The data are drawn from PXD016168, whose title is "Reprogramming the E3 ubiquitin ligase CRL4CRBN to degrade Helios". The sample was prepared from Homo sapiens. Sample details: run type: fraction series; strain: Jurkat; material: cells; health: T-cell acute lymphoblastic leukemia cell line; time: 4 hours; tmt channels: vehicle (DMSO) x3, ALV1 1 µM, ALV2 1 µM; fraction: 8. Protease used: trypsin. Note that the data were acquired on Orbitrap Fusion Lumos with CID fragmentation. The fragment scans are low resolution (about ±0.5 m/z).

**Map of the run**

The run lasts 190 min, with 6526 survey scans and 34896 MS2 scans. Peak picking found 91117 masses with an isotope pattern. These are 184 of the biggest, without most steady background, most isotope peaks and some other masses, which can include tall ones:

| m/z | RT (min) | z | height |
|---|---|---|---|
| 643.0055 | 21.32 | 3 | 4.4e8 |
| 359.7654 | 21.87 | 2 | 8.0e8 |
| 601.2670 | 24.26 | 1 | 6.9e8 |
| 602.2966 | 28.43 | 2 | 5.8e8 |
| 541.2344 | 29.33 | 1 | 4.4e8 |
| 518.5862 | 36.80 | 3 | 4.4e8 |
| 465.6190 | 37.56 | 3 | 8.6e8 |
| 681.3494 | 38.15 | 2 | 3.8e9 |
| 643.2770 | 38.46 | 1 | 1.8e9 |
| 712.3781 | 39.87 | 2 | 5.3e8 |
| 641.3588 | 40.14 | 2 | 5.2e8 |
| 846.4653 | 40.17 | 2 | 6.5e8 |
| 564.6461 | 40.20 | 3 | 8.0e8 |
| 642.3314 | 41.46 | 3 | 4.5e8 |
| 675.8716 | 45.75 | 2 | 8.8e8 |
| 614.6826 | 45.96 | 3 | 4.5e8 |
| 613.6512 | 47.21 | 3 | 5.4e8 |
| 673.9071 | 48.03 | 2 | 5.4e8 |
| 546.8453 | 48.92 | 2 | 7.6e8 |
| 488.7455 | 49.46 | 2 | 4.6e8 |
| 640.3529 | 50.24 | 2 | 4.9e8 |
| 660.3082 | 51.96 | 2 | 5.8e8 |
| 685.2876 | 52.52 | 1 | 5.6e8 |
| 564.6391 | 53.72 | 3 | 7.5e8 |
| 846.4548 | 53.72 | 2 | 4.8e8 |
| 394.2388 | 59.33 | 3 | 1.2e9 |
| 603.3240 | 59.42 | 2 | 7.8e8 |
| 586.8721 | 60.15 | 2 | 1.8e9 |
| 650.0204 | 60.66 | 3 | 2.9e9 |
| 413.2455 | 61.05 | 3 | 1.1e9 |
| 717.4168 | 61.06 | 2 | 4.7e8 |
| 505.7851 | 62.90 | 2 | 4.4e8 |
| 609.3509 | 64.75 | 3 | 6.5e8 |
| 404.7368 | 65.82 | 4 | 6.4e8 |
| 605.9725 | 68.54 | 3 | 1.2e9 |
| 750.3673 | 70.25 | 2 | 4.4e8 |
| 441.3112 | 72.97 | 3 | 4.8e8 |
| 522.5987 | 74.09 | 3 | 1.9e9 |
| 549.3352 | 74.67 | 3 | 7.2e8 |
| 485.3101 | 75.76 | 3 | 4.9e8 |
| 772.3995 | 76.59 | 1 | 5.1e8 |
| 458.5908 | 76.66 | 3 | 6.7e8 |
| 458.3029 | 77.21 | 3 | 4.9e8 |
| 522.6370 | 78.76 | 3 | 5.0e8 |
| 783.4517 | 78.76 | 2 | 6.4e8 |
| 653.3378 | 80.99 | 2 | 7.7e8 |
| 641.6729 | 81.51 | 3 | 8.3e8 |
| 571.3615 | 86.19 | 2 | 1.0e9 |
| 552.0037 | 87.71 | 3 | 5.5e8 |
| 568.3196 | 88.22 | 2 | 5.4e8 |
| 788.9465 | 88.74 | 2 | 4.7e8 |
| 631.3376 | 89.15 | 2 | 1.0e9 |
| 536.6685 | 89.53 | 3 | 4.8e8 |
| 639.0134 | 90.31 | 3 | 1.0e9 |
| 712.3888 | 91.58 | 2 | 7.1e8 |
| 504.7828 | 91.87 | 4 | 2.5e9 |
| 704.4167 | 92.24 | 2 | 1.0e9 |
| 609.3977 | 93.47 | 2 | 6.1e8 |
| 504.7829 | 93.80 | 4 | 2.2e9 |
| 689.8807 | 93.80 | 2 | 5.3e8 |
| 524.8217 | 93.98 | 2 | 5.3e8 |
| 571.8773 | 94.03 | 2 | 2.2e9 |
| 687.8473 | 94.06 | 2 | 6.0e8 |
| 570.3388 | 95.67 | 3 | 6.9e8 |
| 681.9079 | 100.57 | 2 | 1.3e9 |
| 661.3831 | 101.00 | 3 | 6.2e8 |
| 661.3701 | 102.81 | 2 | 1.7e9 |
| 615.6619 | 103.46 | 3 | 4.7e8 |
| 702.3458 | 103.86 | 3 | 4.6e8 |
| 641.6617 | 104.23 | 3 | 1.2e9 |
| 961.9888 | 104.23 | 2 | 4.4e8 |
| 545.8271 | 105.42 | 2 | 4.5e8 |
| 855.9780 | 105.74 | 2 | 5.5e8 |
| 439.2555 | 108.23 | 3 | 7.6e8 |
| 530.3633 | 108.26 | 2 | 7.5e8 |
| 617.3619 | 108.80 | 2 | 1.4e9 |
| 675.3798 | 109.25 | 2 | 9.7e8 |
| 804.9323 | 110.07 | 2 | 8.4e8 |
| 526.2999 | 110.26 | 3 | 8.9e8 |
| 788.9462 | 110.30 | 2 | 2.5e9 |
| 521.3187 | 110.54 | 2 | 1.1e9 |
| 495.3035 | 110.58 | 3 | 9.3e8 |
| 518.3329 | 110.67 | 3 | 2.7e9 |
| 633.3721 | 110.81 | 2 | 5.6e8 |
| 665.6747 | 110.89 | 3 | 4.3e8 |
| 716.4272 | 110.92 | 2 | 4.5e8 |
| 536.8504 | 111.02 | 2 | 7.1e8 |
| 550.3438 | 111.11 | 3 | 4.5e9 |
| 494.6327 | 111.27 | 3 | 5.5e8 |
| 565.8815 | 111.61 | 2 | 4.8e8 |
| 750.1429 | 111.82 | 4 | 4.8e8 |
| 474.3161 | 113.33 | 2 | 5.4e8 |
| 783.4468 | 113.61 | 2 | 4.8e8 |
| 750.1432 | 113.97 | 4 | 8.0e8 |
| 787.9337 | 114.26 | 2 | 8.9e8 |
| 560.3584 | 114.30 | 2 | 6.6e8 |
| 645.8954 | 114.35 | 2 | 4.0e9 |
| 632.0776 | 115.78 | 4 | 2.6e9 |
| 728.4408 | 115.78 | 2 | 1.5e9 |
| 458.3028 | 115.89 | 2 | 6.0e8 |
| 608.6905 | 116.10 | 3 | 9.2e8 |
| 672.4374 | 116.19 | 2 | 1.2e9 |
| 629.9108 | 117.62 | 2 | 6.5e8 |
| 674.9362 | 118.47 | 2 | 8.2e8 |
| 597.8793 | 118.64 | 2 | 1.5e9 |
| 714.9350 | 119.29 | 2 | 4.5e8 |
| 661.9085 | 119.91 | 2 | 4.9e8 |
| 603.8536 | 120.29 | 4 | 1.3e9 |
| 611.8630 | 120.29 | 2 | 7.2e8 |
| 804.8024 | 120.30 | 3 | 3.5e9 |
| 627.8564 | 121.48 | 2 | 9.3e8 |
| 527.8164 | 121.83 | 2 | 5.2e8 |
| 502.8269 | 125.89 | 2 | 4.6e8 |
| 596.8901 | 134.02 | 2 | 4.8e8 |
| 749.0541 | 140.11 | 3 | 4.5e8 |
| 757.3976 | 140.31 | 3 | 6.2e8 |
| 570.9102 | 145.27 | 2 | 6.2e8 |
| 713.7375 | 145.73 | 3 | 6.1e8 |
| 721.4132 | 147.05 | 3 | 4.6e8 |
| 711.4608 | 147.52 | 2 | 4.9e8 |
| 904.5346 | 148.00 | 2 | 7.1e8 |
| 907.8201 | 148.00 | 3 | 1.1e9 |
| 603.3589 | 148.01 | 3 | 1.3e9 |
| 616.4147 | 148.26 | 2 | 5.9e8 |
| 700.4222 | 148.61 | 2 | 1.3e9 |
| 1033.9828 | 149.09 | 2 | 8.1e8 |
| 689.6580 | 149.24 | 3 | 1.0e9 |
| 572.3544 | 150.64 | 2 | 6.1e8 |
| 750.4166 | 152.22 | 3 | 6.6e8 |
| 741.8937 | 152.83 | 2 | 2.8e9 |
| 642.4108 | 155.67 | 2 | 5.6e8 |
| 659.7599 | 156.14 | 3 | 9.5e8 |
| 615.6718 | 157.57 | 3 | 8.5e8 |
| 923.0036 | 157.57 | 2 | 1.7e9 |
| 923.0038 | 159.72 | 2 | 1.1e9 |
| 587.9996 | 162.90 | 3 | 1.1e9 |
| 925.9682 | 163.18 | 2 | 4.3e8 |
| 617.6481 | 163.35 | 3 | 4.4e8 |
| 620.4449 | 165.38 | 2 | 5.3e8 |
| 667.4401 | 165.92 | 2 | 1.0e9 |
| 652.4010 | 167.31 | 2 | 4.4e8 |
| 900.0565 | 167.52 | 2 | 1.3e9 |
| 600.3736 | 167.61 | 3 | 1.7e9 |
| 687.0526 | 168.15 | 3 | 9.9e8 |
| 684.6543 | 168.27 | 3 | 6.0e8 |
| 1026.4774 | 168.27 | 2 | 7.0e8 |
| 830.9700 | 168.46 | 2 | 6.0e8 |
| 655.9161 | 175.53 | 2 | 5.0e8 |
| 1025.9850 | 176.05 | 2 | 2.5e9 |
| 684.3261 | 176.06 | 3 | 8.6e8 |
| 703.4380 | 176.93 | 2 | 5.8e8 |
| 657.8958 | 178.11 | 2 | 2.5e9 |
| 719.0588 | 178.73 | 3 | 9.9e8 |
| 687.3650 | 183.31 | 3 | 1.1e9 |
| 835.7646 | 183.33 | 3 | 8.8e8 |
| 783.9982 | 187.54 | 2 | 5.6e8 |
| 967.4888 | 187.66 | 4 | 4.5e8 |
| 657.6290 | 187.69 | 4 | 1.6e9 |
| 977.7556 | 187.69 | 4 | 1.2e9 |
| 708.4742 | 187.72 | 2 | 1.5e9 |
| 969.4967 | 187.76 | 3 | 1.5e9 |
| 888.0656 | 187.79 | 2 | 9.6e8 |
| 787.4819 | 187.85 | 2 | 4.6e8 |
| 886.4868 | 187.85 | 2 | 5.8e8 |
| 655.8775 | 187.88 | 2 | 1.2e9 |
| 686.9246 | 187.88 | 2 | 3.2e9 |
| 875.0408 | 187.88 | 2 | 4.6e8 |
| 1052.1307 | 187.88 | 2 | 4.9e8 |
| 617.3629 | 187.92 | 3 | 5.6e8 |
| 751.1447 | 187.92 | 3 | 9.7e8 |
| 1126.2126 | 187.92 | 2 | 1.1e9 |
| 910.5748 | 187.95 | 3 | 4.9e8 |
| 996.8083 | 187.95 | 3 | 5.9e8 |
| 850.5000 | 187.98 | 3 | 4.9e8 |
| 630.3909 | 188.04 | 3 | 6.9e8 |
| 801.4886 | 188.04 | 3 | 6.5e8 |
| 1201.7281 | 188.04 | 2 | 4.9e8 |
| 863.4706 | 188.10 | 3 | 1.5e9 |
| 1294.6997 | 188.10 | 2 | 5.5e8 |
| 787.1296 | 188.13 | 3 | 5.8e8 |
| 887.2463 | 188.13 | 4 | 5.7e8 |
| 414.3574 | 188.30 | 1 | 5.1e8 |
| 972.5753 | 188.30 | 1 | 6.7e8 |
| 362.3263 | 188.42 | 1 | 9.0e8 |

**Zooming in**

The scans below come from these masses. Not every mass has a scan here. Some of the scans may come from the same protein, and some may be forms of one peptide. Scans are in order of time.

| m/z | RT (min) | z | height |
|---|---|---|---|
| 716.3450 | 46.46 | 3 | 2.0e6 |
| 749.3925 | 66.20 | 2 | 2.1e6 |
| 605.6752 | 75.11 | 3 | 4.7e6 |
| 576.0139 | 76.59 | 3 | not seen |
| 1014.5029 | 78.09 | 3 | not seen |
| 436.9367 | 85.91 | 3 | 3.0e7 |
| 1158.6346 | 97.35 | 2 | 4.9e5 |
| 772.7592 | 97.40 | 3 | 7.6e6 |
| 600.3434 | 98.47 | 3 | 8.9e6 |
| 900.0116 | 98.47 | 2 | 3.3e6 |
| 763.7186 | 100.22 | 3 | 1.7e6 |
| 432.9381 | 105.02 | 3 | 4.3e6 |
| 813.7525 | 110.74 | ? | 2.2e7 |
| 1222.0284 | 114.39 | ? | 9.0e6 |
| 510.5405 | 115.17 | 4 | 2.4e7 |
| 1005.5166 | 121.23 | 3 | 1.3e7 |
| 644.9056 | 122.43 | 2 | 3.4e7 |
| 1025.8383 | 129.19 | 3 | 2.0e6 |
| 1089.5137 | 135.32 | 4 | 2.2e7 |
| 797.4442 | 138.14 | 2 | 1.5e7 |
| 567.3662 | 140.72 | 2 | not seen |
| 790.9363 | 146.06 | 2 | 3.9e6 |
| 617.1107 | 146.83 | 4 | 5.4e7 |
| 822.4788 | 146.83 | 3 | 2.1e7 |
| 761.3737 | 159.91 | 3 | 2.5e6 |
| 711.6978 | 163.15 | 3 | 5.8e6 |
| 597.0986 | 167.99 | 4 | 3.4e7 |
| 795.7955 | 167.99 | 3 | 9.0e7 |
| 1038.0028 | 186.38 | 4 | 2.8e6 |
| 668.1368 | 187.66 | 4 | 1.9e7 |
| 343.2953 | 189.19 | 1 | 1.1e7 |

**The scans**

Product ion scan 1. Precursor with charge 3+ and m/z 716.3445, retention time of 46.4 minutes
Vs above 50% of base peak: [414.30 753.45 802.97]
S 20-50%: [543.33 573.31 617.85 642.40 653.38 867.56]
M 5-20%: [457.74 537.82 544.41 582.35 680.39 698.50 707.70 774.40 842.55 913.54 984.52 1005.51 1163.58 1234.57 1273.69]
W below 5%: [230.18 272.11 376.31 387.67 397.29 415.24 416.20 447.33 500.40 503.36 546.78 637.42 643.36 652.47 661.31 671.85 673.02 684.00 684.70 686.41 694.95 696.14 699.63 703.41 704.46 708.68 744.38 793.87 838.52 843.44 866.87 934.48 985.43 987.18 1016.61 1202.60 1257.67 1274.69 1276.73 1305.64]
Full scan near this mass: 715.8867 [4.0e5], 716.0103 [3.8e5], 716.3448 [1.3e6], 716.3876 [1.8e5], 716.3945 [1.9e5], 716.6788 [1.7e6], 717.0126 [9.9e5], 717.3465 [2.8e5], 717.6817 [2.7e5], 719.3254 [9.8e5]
Match: (tmt)-C(cam)AGGGAAC(cam)ASAAAEAVEPAAR [99%]
Source protein: Poly [ADP-ribose] polymerase tankyrase-2 (TNKS2, Q9H2K2)
Explained peaks: y4-NH3 at 397.29, y4 at 414.30, y4 iso1 at 415.24, b10-H2O^2+ at 537.82, y5 at 543.33, y5 iso1 at 544.41, b10^2+ at 546.78, b11-H2O^2+ at 573.31, b11^2+ at 582.35, b12^2+ at 617.85, y6 at 642.40, y6 iso1 at 643.36, b13^2+ at 653.38, b6 at 703.41, b15-H2O^2+ at 744.38, b15^2+ at 753.45, b7 at 774.40, b16-H2O^2+ at 793.87, b16^2+ at 802.97, y8 at 842.55, y8 iso1 at 843.44, b17^2+ at 867.56, y9 at 913.54, b8 at 934.48, y10 at 984.52, y10 iso1 at 985.43, b20^2+ at 987.18, b9 at 1005.51, b11 at 1163.58, b12 at 1234.57, b13 at 1305.64

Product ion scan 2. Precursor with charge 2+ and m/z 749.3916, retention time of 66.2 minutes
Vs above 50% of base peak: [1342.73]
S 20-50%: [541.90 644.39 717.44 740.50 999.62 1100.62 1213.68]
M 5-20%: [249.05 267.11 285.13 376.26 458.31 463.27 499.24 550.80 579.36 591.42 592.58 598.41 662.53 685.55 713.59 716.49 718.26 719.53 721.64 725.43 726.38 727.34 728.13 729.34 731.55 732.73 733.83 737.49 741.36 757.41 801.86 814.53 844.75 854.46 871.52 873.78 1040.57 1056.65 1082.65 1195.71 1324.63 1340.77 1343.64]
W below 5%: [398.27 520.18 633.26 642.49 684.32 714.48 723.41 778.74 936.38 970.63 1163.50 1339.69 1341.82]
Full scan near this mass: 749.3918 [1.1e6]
Match: (tmt)-LDGELGGQTLEH [99%]
Source protein: Gamma-tubulin complex component 2 (TUBGCP2, Q9BSJ2)
Explained peaks: y2-H2O at 267.11, y2 at 285.13, y3 at 398.27, b2 at 458.31, y4 at 499.24, b4 at 644.39, y6 at 684.32, y7-H2O at 723.41, precursor-H2O^2+ at 740.50, b5 at 757.41, b6 at 814.53, y8 at 854.46, b7 at 871.52, b8 at 999.62, y10 at 1040.57, b9-H2O at 1082.65, b9 at 1100.62, b10-H2O at 1195.71, b10 at 1213.68, b11-H2O at 1324.63, b11 at 1342.73, b11 iso1 at 1343.64

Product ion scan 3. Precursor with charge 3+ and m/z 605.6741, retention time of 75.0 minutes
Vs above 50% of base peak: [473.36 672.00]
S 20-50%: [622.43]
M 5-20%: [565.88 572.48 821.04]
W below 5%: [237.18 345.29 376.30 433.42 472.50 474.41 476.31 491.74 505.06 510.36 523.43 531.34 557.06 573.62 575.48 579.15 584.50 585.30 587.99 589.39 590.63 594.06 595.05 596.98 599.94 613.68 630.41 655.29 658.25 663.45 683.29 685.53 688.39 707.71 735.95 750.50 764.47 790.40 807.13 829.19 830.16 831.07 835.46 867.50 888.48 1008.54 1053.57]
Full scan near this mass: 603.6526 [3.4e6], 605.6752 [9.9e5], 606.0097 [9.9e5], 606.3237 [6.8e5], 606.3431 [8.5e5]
Match: (tmt)-M(ox)VPGEENQLVPK(tmt) [99%]
Source protein: Ubiquitin carboxyl-terminal hydrolase 47 (USP47, Q96K76)
Explained peaks: y1 at 376.30, y2 at 473.36, y2 iso1 at 474.41, b2 at 476.31, b8^2+ at 565.88, y3 at 572.48, y3 iso1 at 573.62, y8-H2O^2+ at 584.50, b10^2+ at 672.00, y4 at 685.53, b6 at 888.48

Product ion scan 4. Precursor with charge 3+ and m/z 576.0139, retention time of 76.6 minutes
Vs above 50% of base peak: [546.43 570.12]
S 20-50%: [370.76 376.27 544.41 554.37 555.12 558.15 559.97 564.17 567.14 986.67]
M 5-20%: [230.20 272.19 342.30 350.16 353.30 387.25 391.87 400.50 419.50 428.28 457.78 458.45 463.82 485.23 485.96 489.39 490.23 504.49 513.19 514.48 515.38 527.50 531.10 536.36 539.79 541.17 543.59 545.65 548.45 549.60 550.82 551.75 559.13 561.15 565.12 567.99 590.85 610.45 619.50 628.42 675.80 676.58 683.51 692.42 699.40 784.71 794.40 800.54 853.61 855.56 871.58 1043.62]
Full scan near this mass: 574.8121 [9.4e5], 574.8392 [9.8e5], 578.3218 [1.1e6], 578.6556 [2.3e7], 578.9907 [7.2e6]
Match: (tmt)-LLATATAN(deam)GHGLK(tmt) [99%]
Source protein: Ubiquitin carboxyl-terminal hydrolase 36 (USP36, Q9P275)
Explained peaks: y4^2+ at 342.30, y5^2+ at 370.76, y1 at 376.27, b6-H2O^2+ at 391.87, y6^2+ or a2 at 428.28, y7^2+ at 463.82, y2 at 489.39, y2 iso1 at 490.23, y8^2+ at 514.48, b3 at 527.50, y3 at 546.43, precursor-H2O^3+ at 570.12, b10^2+ at 590.85, b11^2+ at 619.50, b4 at 628.42, b12^2+ at 675.80, y4 at 683.51, y12^2+ at 692.42, b5 at 699.40, b6 at 800.54, y6 at 855.56, b7 at 871.58, b8 at 986.67, b9 at 1043.62

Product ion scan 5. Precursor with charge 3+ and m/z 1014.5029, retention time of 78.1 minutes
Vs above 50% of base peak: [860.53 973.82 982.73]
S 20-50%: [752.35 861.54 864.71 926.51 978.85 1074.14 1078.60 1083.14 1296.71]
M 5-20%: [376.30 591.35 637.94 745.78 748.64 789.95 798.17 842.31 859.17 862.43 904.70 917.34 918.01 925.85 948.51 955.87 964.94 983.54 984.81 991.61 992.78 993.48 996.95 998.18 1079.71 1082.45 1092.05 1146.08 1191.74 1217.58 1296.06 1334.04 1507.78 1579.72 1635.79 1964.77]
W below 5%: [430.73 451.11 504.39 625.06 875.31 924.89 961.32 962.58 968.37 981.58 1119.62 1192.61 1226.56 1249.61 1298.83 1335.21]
Match: (tmt)-SC(cam)SSTPVGNESTAAGNTISMPTASGAK(tmt) [99%]
Source protein: Zinc finger protein castor homolog 1 (CASZ1, Q86V15)
Explained peaks: y1 at 376.30, y7^2+ at 430.73, y3 at 504.39, y4 at 591.35, b5 at 752.35, b14^2+ at 789.95, y7 at 860.53, y7 iso1 at 861.54, b17-H2O^2+ or b17-NH3^2+ at 917.34, b17^2+ at 925.85, b7 at 948.51, b18-H2O^2+ at 973.82, b18^2+ at 982.73, y8 at 991.61, y9 at 1078.60, y9 iso1 at 1079.71, b20-H2O^2+ at 1082.45, b9 at 1119.62, y22^2+ at 1146.08, y10 at 1191.74, y10 iso1 at 1192.61, b23^2+ at 1226.56, b26^2+ at 1334.04, b13 at 1507.78, b15 at 1635.79

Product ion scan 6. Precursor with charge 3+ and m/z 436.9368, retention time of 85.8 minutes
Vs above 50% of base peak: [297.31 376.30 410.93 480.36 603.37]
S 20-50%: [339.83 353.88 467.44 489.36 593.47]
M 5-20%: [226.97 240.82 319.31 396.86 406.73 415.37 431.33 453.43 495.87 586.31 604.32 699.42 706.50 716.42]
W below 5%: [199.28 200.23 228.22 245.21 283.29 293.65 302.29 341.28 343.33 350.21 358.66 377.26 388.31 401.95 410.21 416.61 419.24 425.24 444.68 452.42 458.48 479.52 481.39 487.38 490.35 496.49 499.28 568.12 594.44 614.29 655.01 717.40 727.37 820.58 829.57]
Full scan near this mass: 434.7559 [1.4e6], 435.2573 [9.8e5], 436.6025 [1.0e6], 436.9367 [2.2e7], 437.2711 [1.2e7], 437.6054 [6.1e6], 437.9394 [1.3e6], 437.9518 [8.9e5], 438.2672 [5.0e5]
Match: (tmt)-TFDLLNK(tmt) [80%]; or (tmt)-TFDLNLK(tmt) [5%]; or other [15%]
The order of two neighbouring residues is in doubt.
Source protein: Protein Aster-C (GRAMD1C, Q8IYS0), if the peptide is right
Explained peaks under the best match: b3^2+ at 297.31, b4^2+ at 353.88, y1 at 376.30, y1 iso1 at 377.26, precursor-H2O^3+ at 431.33, b6^2+ at 467.44, b3 at 593.47, b3 iso1 at 594.44, y3 at 603.37, y3 iso1 at 604.32, b4 at 706.50, y4 at 716.42, y4 iso1 at 717.40

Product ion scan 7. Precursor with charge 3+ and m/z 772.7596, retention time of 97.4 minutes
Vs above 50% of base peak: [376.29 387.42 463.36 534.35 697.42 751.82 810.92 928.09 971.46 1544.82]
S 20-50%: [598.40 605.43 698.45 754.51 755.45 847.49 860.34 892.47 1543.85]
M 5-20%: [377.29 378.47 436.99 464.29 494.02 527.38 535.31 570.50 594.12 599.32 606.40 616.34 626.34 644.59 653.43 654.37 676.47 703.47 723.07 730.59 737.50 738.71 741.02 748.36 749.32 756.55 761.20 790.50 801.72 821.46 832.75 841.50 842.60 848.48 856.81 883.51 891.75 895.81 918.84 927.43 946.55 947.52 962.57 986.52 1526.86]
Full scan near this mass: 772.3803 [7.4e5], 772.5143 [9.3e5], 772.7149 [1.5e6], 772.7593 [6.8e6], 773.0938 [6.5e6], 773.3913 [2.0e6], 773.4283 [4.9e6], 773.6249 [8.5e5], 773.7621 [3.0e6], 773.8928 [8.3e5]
Match: AELAAAAVGSSTTSINVPAAASK(tmt) [99%]
Source protein: Gamma-tubulin complex component 2 (TUBGCP2, Q9BSJ2)
Explained peaks: y1 at 376.29, y1 iso1 at 377.29, y6^2+ at 387.42, y7^2+ at 436.99, y2 at 463.36, y2 iso1 at 464.29, y8^2+ at 494.02, b6 at 527.38, y3 at 534.35, y3 iso1 at 535.31, a7 at 570.50, y10^2+ at 594.12, b7 at 598.40, b7 iso1 at 599.32, y4 at 605.43, y4 iso1 at 606.40, y11^2+ at 644.59, y5 at 676.47, b8 at 697.42, b8 iso1 at 698.45, b16^2+ at 723.07, y13^2+ at 738.71, b9 at 754.51, y15-H2O^2+ at 801.72, y15^2+ at 810.92, b10 at 841.50, b19-H2O^2+ at 847.49, b19^2+ at 856.81, y16^2+ at 860.34, y17^2+ at 895.81, b21^2+ at 927.43, b22^2+ at 971.46, y8 at 986.52, b17 at 1543.85

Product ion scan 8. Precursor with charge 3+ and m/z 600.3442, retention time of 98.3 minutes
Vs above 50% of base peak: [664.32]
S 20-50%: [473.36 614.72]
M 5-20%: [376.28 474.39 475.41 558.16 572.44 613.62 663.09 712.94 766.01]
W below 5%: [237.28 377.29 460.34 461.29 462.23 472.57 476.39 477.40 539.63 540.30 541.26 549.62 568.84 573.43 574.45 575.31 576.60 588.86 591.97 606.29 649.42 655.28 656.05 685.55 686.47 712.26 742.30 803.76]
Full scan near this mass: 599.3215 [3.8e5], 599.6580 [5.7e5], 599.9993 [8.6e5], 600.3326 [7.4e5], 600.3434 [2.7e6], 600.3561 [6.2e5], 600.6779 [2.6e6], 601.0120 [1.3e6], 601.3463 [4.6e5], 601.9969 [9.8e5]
Against scan 3, the neutral mass is about 15.99 Da lighter. Recurring here: that scan's y1, y2, y3 and y4. Shifted by that mass, divided by the ion's charge: that scan's b2 to 460.34, b8^2+ to 558.16, b10^2+ to 664.32.
Match: (tmt)-MVPGEENQLVPK(tmt) [99%]
Source protein: Ubiquitin carboxyl-terminal hydrolase 47 (USP47, Q96K76)
Explained peaks: y1 at 376.28, y1 iso1 at 377.29, b2 at 460.34, y2 at 473.36, y2 iso1 at 474.39, b8^2+ at 558.16, y3 at 572.44, y3 iso1 at 573.43, b9^2+ at 614.72, b10^2+ at 664.32, y4 at 685.55, y4 iso1 at 686.47

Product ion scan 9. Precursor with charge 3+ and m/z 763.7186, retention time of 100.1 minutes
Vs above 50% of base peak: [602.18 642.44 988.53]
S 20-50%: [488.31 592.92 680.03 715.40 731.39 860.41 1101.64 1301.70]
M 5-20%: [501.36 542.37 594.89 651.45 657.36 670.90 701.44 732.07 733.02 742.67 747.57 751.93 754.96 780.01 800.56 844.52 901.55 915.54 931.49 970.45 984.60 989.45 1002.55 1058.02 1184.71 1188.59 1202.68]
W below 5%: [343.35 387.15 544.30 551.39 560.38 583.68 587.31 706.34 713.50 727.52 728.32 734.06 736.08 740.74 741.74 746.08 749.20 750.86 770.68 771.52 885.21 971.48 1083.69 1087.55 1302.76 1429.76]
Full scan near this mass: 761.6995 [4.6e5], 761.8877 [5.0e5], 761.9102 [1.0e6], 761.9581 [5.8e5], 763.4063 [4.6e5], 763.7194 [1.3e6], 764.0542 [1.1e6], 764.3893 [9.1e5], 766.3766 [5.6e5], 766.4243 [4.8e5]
Match: (tmt)-ISVGDVDSVTVGAEENPESR [99%]
Source protein: Zinc finger and BTB domain-containing protein 34 (ZBTB34, Q8NCN2)
Explained peaks: b1 at 343.35, y4 at 488.31, a3 at 501.36, y10^2+ at 544.30, b10-H2O^2+ at 592.92, y11^2+ at 594.89, y5 or b10^2+ at 602.18, b11-H2O^2+ at 642.44, b11^2+ at 651.45, b12-H2O^2+ at 670.90, b12^2+ at 680.03, b5 at 701.44, b13^2+ at 715.40, y6 at 731.39, b14^2+ at 780.01, b6 at 800.56, b15^2+ at 844.52, y7 at 860.41, b16^2+ at 901.55, b7 at 915.54, y8 at 931.49, y9-H2O at 970.45, b8-H2O at 984.60, y9 at 988.53, y9 iso1 at 989.45, b8 at 1002.55, b19^2+ at 1058.02, b9-H2O at 1083.69, y10 at 1087.55, b9 at 1101.64, b10-H2O at 1184.71, y11 at 1188.59, b10 at 1202.68, b11 at 1301.70, b11 iso1 at 1302.76, b13 at 1429.76

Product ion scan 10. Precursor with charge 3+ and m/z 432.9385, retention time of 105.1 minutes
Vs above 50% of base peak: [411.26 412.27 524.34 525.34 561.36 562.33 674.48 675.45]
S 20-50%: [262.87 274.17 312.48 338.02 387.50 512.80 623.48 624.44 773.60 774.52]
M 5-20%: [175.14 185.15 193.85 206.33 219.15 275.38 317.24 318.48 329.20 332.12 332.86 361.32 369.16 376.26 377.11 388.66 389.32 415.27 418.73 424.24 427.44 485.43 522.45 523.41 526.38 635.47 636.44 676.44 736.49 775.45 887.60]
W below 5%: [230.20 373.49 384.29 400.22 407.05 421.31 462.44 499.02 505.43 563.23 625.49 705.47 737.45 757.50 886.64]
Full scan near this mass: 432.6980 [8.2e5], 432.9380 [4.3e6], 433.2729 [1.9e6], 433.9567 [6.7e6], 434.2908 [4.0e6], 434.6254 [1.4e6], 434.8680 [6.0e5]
Match: (tmt)-SPFLVLHVR [99%]
Source protein: Probable E3 ubiquitin-protein ligase HERC3 (HERC3, Q15034)
Explained peaks: y1 at 175.14, y3^2+ at 206.33, y4^2+ at 262.87, y2 at 274.17, y5^2+ at 312.48, b1 at 317.24, b4^2+ at 338.02, y6^2+ at 369.16, b5^2+ at 387.50, y3 at 411.26, b7^2+ at 512.80, y4 at 524.34, b3 at 561.36, y5 at 623.48, b4 at 674.48, y6 at 736.49, b5 at 773.60, b6 at 886.64

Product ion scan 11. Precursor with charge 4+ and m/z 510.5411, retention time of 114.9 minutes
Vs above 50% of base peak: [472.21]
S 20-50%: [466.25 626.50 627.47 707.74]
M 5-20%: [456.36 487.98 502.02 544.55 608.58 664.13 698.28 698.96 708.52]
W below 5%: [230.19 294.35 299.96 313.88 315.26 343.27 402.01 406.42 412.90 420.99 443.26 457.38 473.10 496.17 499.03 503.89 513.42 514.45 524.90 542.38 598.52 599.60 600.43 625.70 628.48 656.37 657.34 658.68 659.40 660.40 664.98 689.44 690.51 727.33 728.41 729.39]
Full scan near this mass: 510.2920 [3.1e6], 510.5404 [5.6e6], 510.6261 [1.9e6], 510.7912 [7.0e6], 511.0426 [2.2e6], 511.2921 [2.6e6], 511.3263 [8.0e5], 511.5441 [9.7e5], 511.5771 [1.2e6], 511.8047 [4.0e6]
Match: (tmt)-ILGIPTQLYSHHFQR [99%]
Source protein: Pre-mRNA-processing factor 39 (PRPF39, Q86UA1)
Explained peaks: a1 at 315.26, b1 at 343.27, b2 at 456.36, b2 iso1 at 457.38, y11^3+ at 472.21, y7^2+ at 487.98, b3 at 513.42, y8^2+ at 544.55, b4 at 626.50, b4 iso1 at 627.47, y11^2+ at 707.74

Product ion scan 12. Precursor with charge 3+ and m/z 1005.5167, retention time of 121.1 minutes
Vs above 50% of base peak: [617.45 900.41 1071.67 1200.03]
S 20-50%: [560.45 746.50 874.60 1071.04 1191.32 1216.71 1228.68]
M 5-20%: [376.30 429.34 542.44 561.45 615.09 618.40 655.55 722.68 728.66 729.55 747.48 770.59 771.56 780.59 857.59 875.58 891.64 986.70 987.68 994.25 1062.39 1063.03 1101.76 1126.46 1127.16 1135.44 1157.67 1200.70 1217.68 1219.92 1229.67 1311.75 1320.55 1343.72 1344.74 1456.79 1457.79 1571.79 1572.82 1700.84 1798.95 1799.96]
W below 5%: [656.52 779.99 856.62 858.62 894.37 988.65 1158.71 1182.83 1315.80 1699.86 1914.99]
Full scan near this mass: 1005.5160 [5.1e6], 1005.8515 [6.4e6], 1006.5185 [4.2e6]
Match: (tmt)-QALLDSEGNADIDQVDNLQEGPSK(tmt) [99%]
Source protein: Zinc finger protein 148 (ZNF148, Q9UQR1)
Explained peaks: y1 at 376.30, b2 at 429.34, b3 at 542.44, y3 at 560.45, y3 iso1 at 561.45, y4 at 617.45, y4 iso1 at 618.40, b4 at 655.55, b4 iso1 at 656.52, y11^2+ at 722.68, y5 at 746.50, y5 iso1 at 747.48, b5 at 770.59, b5 iso1 at 771.56, y12^2+ at 779.99, y6-H2O at 856.62, b6 at 857.59, b6 iso1 at 858.62, y6 at 874.60, y6 iso1 at 875.58, y14^2+ at 894.37, b15^2+ at 900.41, y16^2+ or b7 at 986.70, y7 at 987.68, y7 iso1 at 988.65, b18-H2O^2+ at 1062.39, y8 at 1101.76, b19^2+ at 1135.44, b9 at 1157.67, b9 iso1 at 1158.71, b20^2+ at 1200.03, a10 at 1200.70, y9 at 1216.71, y9 iso1 at 1217.68, b10 at 1228.68, b10 iso1 at 1229.67, y10 at 1315.80, b11 at 1343.72, b11 iso1 at 1344.74, b12 at 1456.79, b12 iso1 at 1457.79, b13 at 1571.79, b13 iso1 at 1572.82, b14 at 1699.86, b14 iso1 at 1700.84, b15 at 1798.95, b15 iso1 at 1799.96

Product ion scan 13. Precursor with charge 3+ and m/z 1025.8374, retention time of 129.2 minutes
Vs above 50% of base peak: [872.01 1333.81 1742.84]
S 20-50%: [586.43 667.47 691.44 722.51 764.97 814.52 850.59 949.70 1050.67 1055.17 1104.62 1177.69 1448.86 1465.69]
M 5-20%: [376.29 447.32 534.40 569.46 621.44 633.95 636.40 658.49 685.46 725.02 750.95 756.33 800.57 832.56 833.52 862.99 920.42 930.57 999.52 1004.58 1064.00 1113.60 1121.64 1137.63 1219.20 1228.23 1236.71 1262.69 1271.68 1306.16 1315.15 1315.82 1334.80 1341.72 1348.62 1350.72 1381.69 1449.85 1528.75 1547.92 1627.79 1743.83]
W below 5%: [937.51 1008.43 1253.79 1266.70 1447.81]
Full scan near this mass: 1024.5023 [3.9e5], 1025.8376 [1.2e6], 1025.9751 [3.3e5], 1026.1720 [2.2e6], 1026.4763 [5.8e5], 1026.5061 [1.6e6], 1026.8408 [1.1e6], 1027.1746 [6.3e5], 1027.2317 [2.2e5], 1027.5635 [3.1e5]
Match: (tmt)-HGPDATEAEEDFVDPWTVQTSSAK(tmt) [99%]
Source protein: Tryptophan--tRNA ligase, cytoplasmic (WARS1, P23381)
Explained peaks: y1 at 376.29, y2 at 447.32, y3 at 534.40, b9^2+ at 569.46, y4 at 621.44, b10^2+ at 633.95, b4 at 636.40, y10^2+ at 667.47, b11^2+ at 691.44, y5 at 722.51, y11^2+ at 725.02, b12^2+ at 764.97, b13^2+ at 814.52, y6-H2O at 832.56, y6-NH3 at 833.52, y6 at 850.59, b14-H2O^2+ at 862.99, b14^2+ at 872.01, b15^2+ at 920.42, b7 at 937.51, y7 at 949.70, b16-H2O^2+ at 1004.58, b8 at 1008.43, y8 at 1050.67, b17-H2O^2+ at 1055.17, b17^2+ at 1064.00, b18-H2O^2+ at 1104.62, b18^2+ at 1113.60, b9 at 1137.63, b19^2+ at 1177.69, b20-H2O^2+ at 1219.20, b20^2+ at 1228.23, y9 at 1236.71, b21-H2O^2+ at 1262.69, b10 at 1266.70, b21^2+ at 1271.68, b22-H2O^2+ at 1306.16, b22^2+ at 1315.15, y10-H2O at 1315.82, y10 at 1333.81, y10 iso1 at 1334.80, b23-H2O^2+ at 1341.72, b23^2+ at 1350.72, b11 at 1381.69, y11 at 1448.86, y11 iso1 at 1449.85, b12 at 1528.75, y12 at 1547.92, b13 at 1627.79, b14 at 1742.84, b14 iso1 at 1743.83

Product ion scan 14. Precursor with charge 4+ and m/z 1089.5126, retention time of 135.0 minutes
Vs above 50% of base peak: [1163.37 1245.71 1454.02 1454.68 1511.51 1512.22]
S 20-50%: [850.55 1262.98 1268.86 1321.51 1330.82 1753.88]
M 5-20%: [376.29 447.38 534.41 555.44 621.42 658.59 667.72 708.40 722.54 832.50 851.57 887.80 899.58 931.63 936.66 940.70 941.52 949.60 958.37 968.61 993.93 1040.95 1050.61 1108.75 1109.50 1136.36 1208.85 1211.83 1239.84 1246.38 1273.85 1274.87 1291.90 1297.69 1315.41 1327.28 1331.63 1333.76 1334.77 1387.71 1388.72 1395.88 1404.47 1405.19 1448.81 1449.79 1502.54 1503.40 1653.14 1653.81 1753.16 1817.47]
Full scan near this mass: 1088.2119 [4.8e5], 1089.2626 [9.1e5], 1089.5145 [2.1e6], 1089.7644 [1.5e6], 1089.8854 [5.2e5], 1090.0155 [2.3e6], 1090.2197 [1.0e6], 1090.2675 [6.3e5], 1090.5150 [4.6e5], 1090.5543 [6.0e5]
Compared with scan 13, this peptide measures about 1279.53 Da heavier. Shared peaks include that scan's y4, y5, y6, y7, y8, y10, y10^2+ and y11. Shifted by that mass, divided by the ion's charge: that scan's b10^2+ to 1273.85 (b23^2+ here), b12^2+ to 1404.47 (b25^2+ here), b13^2+ to 1454.02 (b26^2+ here), b14^2+ to 1511.51 (b27^2+ here), b18^2+ to 1753.16 (b31^2+ here).
Match: (tmt)-ADC(cam)PPGNPAPTSN(deam)HGPDATEAEEDFVDPWTVQTSSAK(tmt) [75%]; or (tmt)-ADC(cam)PPGNPAPTSNHGPDATEAEEDFVDPWTVQTSSAK(tmt) via the M+1 peak [5%]; or other [20%]
Deamidation and a 13C precursor both add about 1 Da.
Source protein: Tryptophan--tRNA ligase, cytoplasmic (WARS1, P23381), if the peptide is right
Explained peaks under the best match: y1 at 376.29, y2 at 447.38, y3 at 534.41, b9^2+ at 555.44, y4 at 621.42, y10^2+ at 667.72, y5 at 722.54, y6-H2O at 832.50, y6 at 850.55, y6 iso1 at 851.57, y7-H2O at 931.63, b7 at 941.52, y7 at 949.60, b17^2+ at 958.37, b18^2+ at 993.93, y8 at 1050.61, y20-H2O^2+ at 1211.83, b23^2+ at 1273.85, y10 at 1333.76, y10 iso1 at 1334.77, b25-H2O^2+ at 1395.88, b25^2+ at 1404.47, y11 at 1448.81, y11 iso1 at 1449.79, b26^2+ at 1454.02, b27^2+ at 1511.51, b29^2+ at 1653.14, b31^2+ at 1753.16, b32^2+ at 1817.47

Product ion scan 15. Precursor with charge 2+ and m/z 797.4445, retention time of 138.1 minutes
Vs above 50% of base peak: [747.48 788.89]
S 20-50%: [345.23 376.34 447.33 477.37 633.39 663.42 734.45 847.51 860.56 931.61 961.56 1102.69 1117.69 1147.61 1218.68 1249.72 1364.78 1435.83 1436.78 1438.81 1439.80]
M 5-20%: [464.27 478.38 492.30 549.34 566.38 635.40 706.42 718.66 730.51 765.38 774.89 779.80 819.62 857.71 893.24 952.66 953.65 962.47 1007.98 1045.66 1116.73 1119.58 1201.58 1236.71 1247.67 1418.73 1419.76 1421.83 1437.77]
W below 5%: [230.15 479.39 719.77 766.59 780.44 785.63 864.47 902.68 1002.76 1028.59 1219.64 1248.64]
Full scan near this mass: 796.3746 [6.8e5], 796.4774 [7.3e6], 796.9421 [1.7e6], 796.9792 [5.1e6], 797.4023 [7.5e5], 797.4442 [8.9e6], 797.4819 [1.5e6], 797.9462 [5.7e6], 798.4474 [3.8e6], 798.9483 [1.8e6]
Match: (tmt)-DFGNALNWAK(tmt) [99%]
Source protein: Sterile alpha motif domain-containing protein 9 (SAMD9, Q5K651)
Explained peaks: b1 at 345.23, y1 at 376.34, y2 at 447.33, a2 at 464.27, b2 at 492.30, b3 at 549.34, y3 at 633.39, a4 at 635.40, b4 at 663.42, a5 at 706.42, y4-NH3 at 730.51, b5 at 734.45, y4 at 747.48, precursor-H2O^2+ at 788.89, b6 at 847.51, y5 at 860.56, y6 at 931.61, b7 at 961.56, b7 iso1 at 962.47, y7-NH3 at 1028.59, y7 at 1045.66, y8 at 1102.69, a8 at 1119.58, b8 at 1147.61, b9-NH3 at 1201.58, b9 at 1218.68, b9 iso1 at 1219.64, y9 at 1249.72

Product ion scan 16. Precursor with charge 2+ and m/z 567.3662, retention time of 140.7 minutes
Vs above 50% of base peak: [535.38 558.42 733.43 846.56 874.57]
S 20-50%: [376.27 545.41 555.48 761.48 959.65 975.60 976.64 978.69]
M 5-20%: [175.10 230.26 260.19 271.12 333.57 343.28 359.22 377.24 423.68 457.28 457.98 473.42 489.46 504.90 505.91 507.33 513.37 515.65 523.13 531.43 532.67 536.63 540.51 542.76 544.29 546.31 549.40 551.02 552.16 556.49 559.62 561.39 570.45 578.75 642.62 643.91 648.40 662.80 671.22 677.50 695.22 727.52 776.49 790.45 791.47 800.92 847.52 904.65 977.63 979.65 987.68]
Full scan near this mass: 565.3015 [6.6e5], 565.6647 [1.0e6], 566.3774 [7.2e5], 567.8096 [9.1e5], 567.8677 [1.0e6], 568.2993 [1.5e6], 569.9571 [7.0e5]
Match: (tmt)-GAVLYLLR [99%]
Source protein: Probable E3 ubiquitin-protein ligase HERC3 (HERC3, Q15034)
Explained peaks: y1 at 175.10, y2-NH3 at 271.12, b3 at 457.28, precursor-H2O^2+ at 558.42, b4 at 570.45, y5 at 677.50, b5 at 733.43, y6 at 776.49, b6 at 846.56, b7 at 959.65

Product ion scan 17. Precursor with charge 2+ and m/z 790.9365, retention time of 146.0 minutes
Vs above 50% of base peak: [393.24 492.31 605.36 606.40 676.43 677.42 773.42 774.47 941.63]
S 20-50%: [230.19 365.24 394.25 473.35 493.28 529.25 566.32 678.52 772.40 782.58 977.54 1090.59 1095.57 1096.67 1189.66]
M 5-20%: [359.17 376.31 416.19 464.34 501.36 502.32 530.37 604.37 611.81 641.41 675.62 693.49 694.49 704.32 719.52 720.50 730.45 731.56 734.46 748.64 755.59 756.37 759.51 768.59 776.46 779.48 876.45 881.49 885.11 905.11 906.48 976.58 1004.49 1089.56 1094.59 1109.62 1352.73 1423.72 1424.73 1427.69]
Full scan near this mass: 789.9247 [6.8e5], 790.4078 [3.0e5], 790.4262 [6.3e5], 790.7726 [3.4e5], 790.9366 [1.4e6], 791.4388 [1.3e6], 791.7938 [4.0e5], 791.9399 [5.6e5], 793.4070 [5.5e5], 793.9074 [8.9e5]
Match: (tmt)-YVLADPFNGISR [90%]
Source protein: Major facilitator superfamily domain-containing protein 6 (MFSD6, Q6ZSS7)
Explained peaks: a1 at 365.24, b1 at 393.24, b1 iso1 at 394.25, a2 at 464.34, b2 at 492.31, b2 iso1 at 493.28, y5-NH3 at 529.25, b3 at 605.36, b4 at 676.43, y6 at 693.49, b5-H2O at 773.42, b5-H2O iso1 at 774.47, y9 at 976.58, y10 at 1089.56, b9-NH3 at 1189.66

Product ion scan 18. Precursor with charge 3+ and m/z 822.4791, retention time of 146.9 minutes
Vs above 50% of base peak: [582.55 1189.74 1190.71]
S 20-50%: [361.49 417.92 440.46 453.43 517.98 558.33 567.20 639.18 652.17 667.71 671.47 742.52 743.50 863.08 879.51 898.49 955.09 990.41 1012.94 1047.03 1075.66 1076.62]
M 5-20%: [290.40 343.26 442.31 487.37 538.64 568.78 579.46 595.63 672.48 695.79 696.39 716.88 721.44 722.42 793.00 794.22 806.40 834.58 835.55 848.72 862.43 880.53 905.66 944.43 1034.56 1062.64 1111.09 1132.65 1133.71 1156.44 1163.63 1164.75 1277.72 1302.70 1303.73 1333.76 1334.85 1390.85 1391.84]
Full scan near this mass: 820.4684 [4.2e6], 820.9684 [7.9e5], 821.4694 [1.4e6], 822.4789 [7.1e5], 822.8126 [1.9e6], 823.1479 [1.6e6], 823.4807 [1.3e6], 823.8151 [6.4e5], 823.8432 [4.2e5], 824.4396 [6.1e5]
Match: (tmt)-LVHAALAEELGGPVHALAIQAR [99%]
Source protein: BolA-like protein 1 (BOLA1, Q9Y3E2)
Explained peaks: b3^2+ at 290.40, b1 at 343.26, b5^2+ at 361.49, b6^2+ at 417.92, y8^2+ at 440.46, b2 at 442.31, b7^2+ at 453.43, y4 at 487.37, b8^2+ at 517.98, y5 at 558.33, y11^2+ at 567.20, b3 at 579.46, b9^2+ or y17^3+ at 582.55, y12^2+ at 595.63, b10^2+ at 639.18, y13^2+ at 652.17, b11^2+ at 667.71, y6 at 671.47, b12^2+ at 696.39, b5 at 721.44, y7 at 742.52, y7 iso1 at 743.50, b14^2+ at 794.22, b6 at 834.58, b15^2+ or y8-NH3 at 862.43, y8 at 879.51, y8 iso1 at 880.53, b16^2+ at 898.49, b7 at 905.66, b18^2+ at 990.41, b8 at 1034.56, y10 at 1075.66, y11 at 1132.65, b9 at 1163.63, y12 at 1189.74, y12 iso1 at 1190.71, y13 at 1302.70, y13 iso1 at 1303.73, b11 at 1333.76, b11 iso1 at 1334.85, b12 at 1390.85, b12 iso1 at 1391.84

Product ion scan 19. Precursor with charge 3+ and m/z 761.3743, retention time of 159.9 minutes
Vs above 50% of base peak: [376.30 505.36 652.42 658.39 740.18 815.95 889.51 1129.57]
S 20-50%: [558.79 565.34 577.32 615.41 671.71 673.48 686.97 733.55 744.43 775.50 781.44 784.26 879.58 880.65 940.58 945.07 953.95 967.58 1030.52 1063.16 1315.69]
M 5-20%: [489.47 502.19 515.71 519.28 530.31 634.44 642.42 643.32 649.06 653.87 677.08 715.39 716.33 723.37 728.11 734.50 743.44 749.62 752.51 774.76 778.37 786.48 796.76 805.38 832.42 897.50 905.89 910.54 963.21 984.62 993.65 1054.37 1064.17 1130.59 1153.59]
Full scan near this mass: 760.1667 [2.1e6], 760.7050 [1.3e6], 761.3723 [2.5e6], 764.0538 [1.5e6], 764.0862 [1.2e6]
Match: (tmt)-EC(cam)PGLDEVWGEEFEK(tmt) [99%]
Source protein: Ribonucleoside-diphosphate reductase large subunit (RRM1, P23921)
Explained peaks: y1 at 376.30, y2 at 505.36, b7^2+ at 515.71, b2 at 519.28, b8^2+ at 565.34, y7^2+ at 577.32, y3-H2O at 634.44, y3 at 652.42, b9^2+ at 658.39, b4 at 673.48, b10^2+ at 686.97, y4 at 781.44, b5 at 786.48, y11^2+ at 805.38, b12^2+ at 815.95, b13-H2O^2+ at 880.65, b13^2+ at 889.51, y5 at 910.54, b14-H2O^2+ at 945.07, b14^2+ at 953.95, y6 at 967.58, b7 at 1030.52, b8 at 1129.57, b8 iso1 at 1130.59, y7 at 1153.59, b9 at 1315.69

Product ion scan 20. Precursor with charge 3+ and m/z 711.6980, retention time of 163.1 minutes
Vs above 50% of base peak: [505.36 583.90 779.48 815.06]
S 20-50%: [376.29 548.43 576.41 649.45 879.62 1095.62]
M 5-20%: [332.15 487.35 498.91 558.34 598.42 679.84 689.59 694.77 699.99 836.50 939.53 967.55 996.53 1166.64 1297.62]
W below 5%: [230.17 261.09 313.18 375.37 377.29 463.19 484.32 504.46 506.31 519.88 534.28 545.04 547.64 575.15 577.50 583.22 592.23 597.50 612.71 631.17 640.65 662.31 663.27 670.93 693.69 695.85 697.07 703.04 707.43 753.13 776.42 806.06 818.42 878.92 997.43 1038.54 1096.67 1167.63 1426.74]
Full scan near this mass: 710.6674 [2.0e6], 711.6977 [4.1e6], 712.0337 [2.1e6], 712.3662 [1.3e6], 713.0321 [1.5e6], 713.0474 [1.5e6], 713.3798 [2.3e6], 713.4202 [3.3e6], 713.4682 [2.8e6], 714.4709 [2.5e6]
Match: (tmt)-AFVDNYGVAMEMAEK(tmt) [99%]
Source protein: Breakpoint cluster region protein (BCR, P11274)
Explained peaks: b4^2+ at 332.15, y1 at 376.29, y1 iso1 at 377.29, y6^2+ at 484.32, y2-H2O at 487.35, b7^2+ at 498.91, y2 at 505.36, y2 iso1 at 506.31, y7^2+ at 519.88, b8^2+ at 548.43, y3-H2O at 558.34, y3 at 576.41, y3 iso1 at 577.50, b9^2+ at 583.90, b10^2+ at 649.45, b4 at 662.31, y4 at 707.43, b5 at 776.42, b12^2+ at 779.48, b13-H2O^2+ at 806.06, b13^2+ at 815.06, y5-H2O at 818.42, y5 at 836.50, b14^2+ at 879.62, b6 at 939.53, y6 at 967.55, b7 at 996.53, b7 iso1 at 997.43, y7 at 1038.54, b8 at 1095.62, b8 iso1 at 1096.67, b9 at 1166.64, b9 iso1 at 1167.63, b10 at 1297.62, b11 at 1426.74

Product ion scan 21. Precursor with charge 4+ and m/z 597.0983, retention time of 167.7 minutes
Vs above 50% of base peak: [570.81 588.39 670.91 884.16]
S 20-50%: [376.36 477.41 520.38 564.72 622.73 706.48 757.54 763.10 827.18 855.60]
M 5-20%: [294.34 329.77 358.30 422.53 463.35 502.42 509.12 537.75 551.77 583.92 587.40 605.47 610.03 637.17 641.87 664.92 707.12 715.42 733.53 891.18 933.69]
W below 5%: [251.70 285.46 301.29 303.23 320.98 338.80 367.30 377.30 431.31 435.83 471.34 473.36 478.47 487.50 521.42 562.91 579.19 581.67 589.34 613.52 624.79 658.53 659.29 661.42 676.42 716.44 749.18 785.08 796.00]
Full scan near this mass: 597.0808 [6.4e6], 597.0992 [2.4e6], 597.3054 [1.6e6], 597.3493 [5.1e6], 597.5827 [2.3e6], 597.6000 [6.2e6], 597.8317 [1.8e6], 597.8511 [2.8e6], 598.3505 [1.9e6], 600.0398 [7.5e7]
Match: (tmt)-PALLHSTFFPALQGAQTK(tmt) [99%]
Source protein: Tryptophan--tRNA ligase, cytoplasmic (WARS1, P23381)
Explained peaks: y1-H2O at 358.30, y1 at 376.36, y1 iso1 at 377.30, y2 at 477.41, y2 iso1 at 478.47, y3-H2O at 587.40, y14^3+ or y3-NH3 at 588.39, y3 at 605.47, b9^2+ at 622.73, y4-H2O at 658.53, b10^2+ at 670.91, y4 at 676.42, b11^2+ at 706.48, y5 at 733.53, b12^2+ at 763.10, b13^2+ at 827.18, b14^2+ at 855.60, b15^2+ at 891.18

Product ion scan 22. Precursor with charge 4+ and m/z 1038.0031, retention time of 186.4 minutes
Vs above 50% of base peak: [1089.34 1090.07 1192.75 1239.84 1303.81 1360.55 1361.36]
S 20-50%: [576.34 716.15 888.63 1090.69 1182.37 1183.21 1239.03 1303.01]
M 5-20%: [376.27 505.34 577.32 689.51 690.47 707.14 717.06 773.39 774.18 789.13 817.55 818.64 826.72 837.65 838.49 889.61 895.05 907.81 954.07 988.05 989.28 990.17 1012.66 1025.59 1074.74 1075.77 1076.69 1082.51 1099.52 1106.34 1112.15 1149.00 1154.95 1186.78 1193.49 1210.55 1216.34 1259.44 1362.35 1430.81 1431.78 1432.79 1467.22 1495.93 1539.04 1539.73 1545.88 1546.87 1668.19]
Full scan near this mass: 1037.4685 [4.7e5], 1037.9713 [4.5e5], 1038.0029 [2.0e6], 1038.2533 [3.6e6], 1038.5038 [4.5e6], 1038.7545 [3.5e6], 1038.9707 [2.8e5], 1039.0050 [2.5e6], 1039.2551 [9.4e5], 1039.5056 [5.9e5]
Match: (tmt)-MVVGGAQAGDAGTYHC(cam)TAAEWIQDPDGSWAQIAEK(tmt) [90%]
Source protein: Immunoglobulin superfamily member 8 (IGSF8, Q969P0)
Explained peaks: y1 at 376.27, y2 at 505.34, y3 at 576.34, y3 iso1 at 577.32, y4 at 689.51, y4 iso1 at 690.47, y11^2+ at 716.15, y12^2+ at 773.39, y5 at 817.55, y5 iso1 at 818.64, y13^2+ at 837.65, y6 at 888.63, y6 iso1 at 889.61, b18^2+ at 989.28, y7 at 1074.74, y7 iso1 at 1075.77, b20^2+ at 1089.34, b21^2+ at 1182.37, b11 at 1186.78, b22^2+ at 1239.03, b23^2+ at 1303.01, b24^2+ at 1360.55, y11 at 1430.81, y12 at 1545.88

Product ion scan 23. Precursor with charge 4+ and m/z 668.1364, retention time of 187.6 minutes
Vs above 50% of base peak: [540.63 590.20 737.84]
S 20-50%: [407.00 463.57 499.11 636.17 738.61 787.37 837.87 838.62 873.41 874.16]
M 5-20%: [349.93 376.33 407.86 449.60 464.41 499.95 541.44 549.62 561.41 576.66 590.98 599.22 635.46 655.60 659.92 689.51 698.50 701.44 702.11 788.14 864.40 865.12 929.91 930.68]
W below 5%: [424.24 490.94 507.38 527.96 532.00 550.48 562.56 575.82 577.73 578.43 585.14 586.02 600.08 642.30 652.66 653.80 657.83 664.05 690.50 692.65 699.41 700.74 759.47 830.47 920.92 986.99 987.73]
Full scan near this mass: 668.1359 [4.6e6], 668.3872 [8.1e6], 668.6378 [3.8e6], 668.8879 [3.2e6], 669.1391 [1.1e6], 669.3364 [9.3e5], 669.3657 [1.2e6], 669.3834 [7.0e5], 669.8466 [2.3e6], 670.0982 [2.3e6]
Match: (tmt)-MSLHNLATVFGPTLLRPSEK(tmt) [99%]
Source protein: Breakpoint cluster region protein (BCR, P11274)
Explained peaks: b4^2+ at 349.93, y1 at 376.33, b5^2+ at 407.00, b6^2+ at 463.57, b7^2+ at 499.11, b8^2+ at 549.62, b3 at 561.41, b9^2+ at 599.22, y9^2+ at 635.46, y4 at 689.51, b4 at 698.50, y11^2+ at 737.84, y12^2+ at 787.37, y13^2+ at 837.87, y14^2+ at 873.41

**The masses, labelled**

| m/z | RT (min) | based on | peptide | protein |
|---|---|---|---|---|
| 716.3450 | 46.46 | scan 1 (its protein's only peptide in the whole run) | (tmt)-C(cam)AGGGAAC(cam)ASAAAEAVEPAAR | TNKS2 (rests on one peptide) |
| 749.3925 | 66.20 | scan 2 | (tmt)-LDGELGGQTLEH | TUBGCP2 |
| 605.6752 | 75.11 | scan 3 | (tmt)-M(ox)VPGEENQLVPK(tmt) | USP47 |
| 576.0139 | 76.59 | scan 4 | (tmt)-LLATATAN(deam)GHGLK(tmt) | USP36 |
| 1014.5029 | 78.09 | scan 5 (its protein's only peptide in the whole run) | (tmt)-SC(cam)SSTPVGNESTAAGNTISMPTASGAK(tmt) | CASZ1 (rests on one peptide) |
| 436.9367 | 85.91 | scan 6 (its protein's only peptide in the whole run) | (tmt)-TFDLLNK(tmt) (uncertain) | GRAMD1C, if the peptide is right (rests on one peptide) |
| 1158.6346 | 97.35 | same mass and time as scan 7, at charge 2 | AELAAAAVGSSTTSINVPAAASK(tmt) | TUBGCP2 |
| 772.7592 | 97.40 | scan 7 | AELAAAAVGSSTTSINVPAAASK(tmt) | TUBGCP2 |
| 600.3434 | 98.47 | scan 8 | (tmt)-MVPGEENQLVPK(tmt) | USP47 |
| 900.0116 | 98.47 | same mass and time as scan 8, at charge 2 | (tmt)-MVPGEENQLVPK(tmt) | USP47 |
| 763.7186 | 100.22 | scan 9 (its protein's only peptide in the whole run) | (tmt)-ISVGDVDSVTVGAEENPESR | ZBTB34 (rests on one peptide) |
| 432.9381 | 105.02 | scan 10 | (tmt)-SPFLVLHVR | HERC3 |
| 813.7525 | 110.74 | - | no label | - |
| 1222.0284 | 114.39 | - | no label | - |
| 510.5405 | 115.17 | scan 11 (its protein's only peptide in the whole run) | (tmt)-ILGIPTQLYSHHFQR | PRPF39 (rests on one peptide) |
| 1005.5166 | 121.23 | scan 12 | (tmt)-QALLDSEGNADIDQVDNLQEGPSK(tmt) | ZNF148 |
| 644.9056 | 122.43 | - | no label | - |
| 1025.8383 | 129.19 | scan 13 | (tmt)-HGPDATEAEEDFVDPWTVQTSSAK(tmt) | WARS1 |
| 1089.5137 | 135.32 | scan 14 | (tmt)-ADC(cam)PPGNPAPTSN(deam)HGPDATEAEEDFVDPWTVQTSSAK(tmt) (uncertain) | WARS1, if the peptide is right |
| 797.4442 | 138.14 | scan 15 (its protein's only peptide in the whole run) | (tmt)-DFGNALNWAK(tmt) | SAMD9 (rests on one peptide) |
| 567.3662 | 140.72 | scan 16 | (tmt)-GAVLYLLR | HERC3 |
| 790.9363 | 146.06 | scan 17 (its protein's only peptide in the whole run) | (tmt)-YVLADPFNGISR | MFSD6 (rests on one peptide) |
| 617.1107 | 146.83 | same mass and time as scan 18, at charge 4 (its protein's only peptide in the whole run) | (tmt)-LVHAALAEELGGPVHALAIQAR | BOLA1 (rests on one peptide) |
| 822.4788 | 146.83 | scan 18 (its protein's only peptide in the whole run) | (tmt)-LVHAALAEELGGPVHALAIQAR | BOLA1 (rests on one peptide) |
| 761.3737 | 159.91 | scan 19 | (tmt)-EC(cam)PGLDEVWGEEFEK(tmt) | RRM1 |
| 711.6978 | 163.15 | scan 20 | (tmt)-AFVDNYGVAMEMAEK(tmt) | BCR |
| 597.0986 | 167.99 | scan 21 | (tmt)-PALLHSTFFPALQGAQTK(tmt) | WARS1 |
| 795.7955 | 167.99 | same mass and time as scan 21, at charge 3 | (tmt)-PALLHSTFFPALQGAQTK(tmt) | WARS1 |
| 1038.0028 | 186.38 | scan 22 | (tmt)-MVVGGAQAGDAGTYHC(cam)TAAEWIQDPDGSWAQIAEK(tmt) | IGSF8 |
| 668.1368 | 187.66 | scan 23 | (tmt)-MSLHNLATVFGPTLLRPSEK(tmt) | BCR |
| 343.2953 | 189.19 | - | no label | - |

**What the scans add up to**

- Scans 2 and 7: 2 peptides of Gamma-tubulin complex component 2 (TUBGCP2, Q9BSJ2). These scans cover residues 106-128 and 771-782 of its 902 residues.
- Scans 10 and 16: 2 peptides of Probable E3 ubiquitin-protein ligase HERC3 (HERC3, Q15034). These scans cover residues 565-572 and 699-707 of its 1050 residues.
- Scans 13 and 21: 2 peptides of Tryptophan--tRNA ligase, cytoplasmic (WARS1, P23381). These scans cover residues 73-96 and 332-349 of its 471 residues. Scan 14 may belong here too.
- Scans 20 and 23: 2 peptides of Breakpoint cluster region protein (BCR, P11274). These scans cover residues 593-607 and 1198-1217 of its 1271 residues.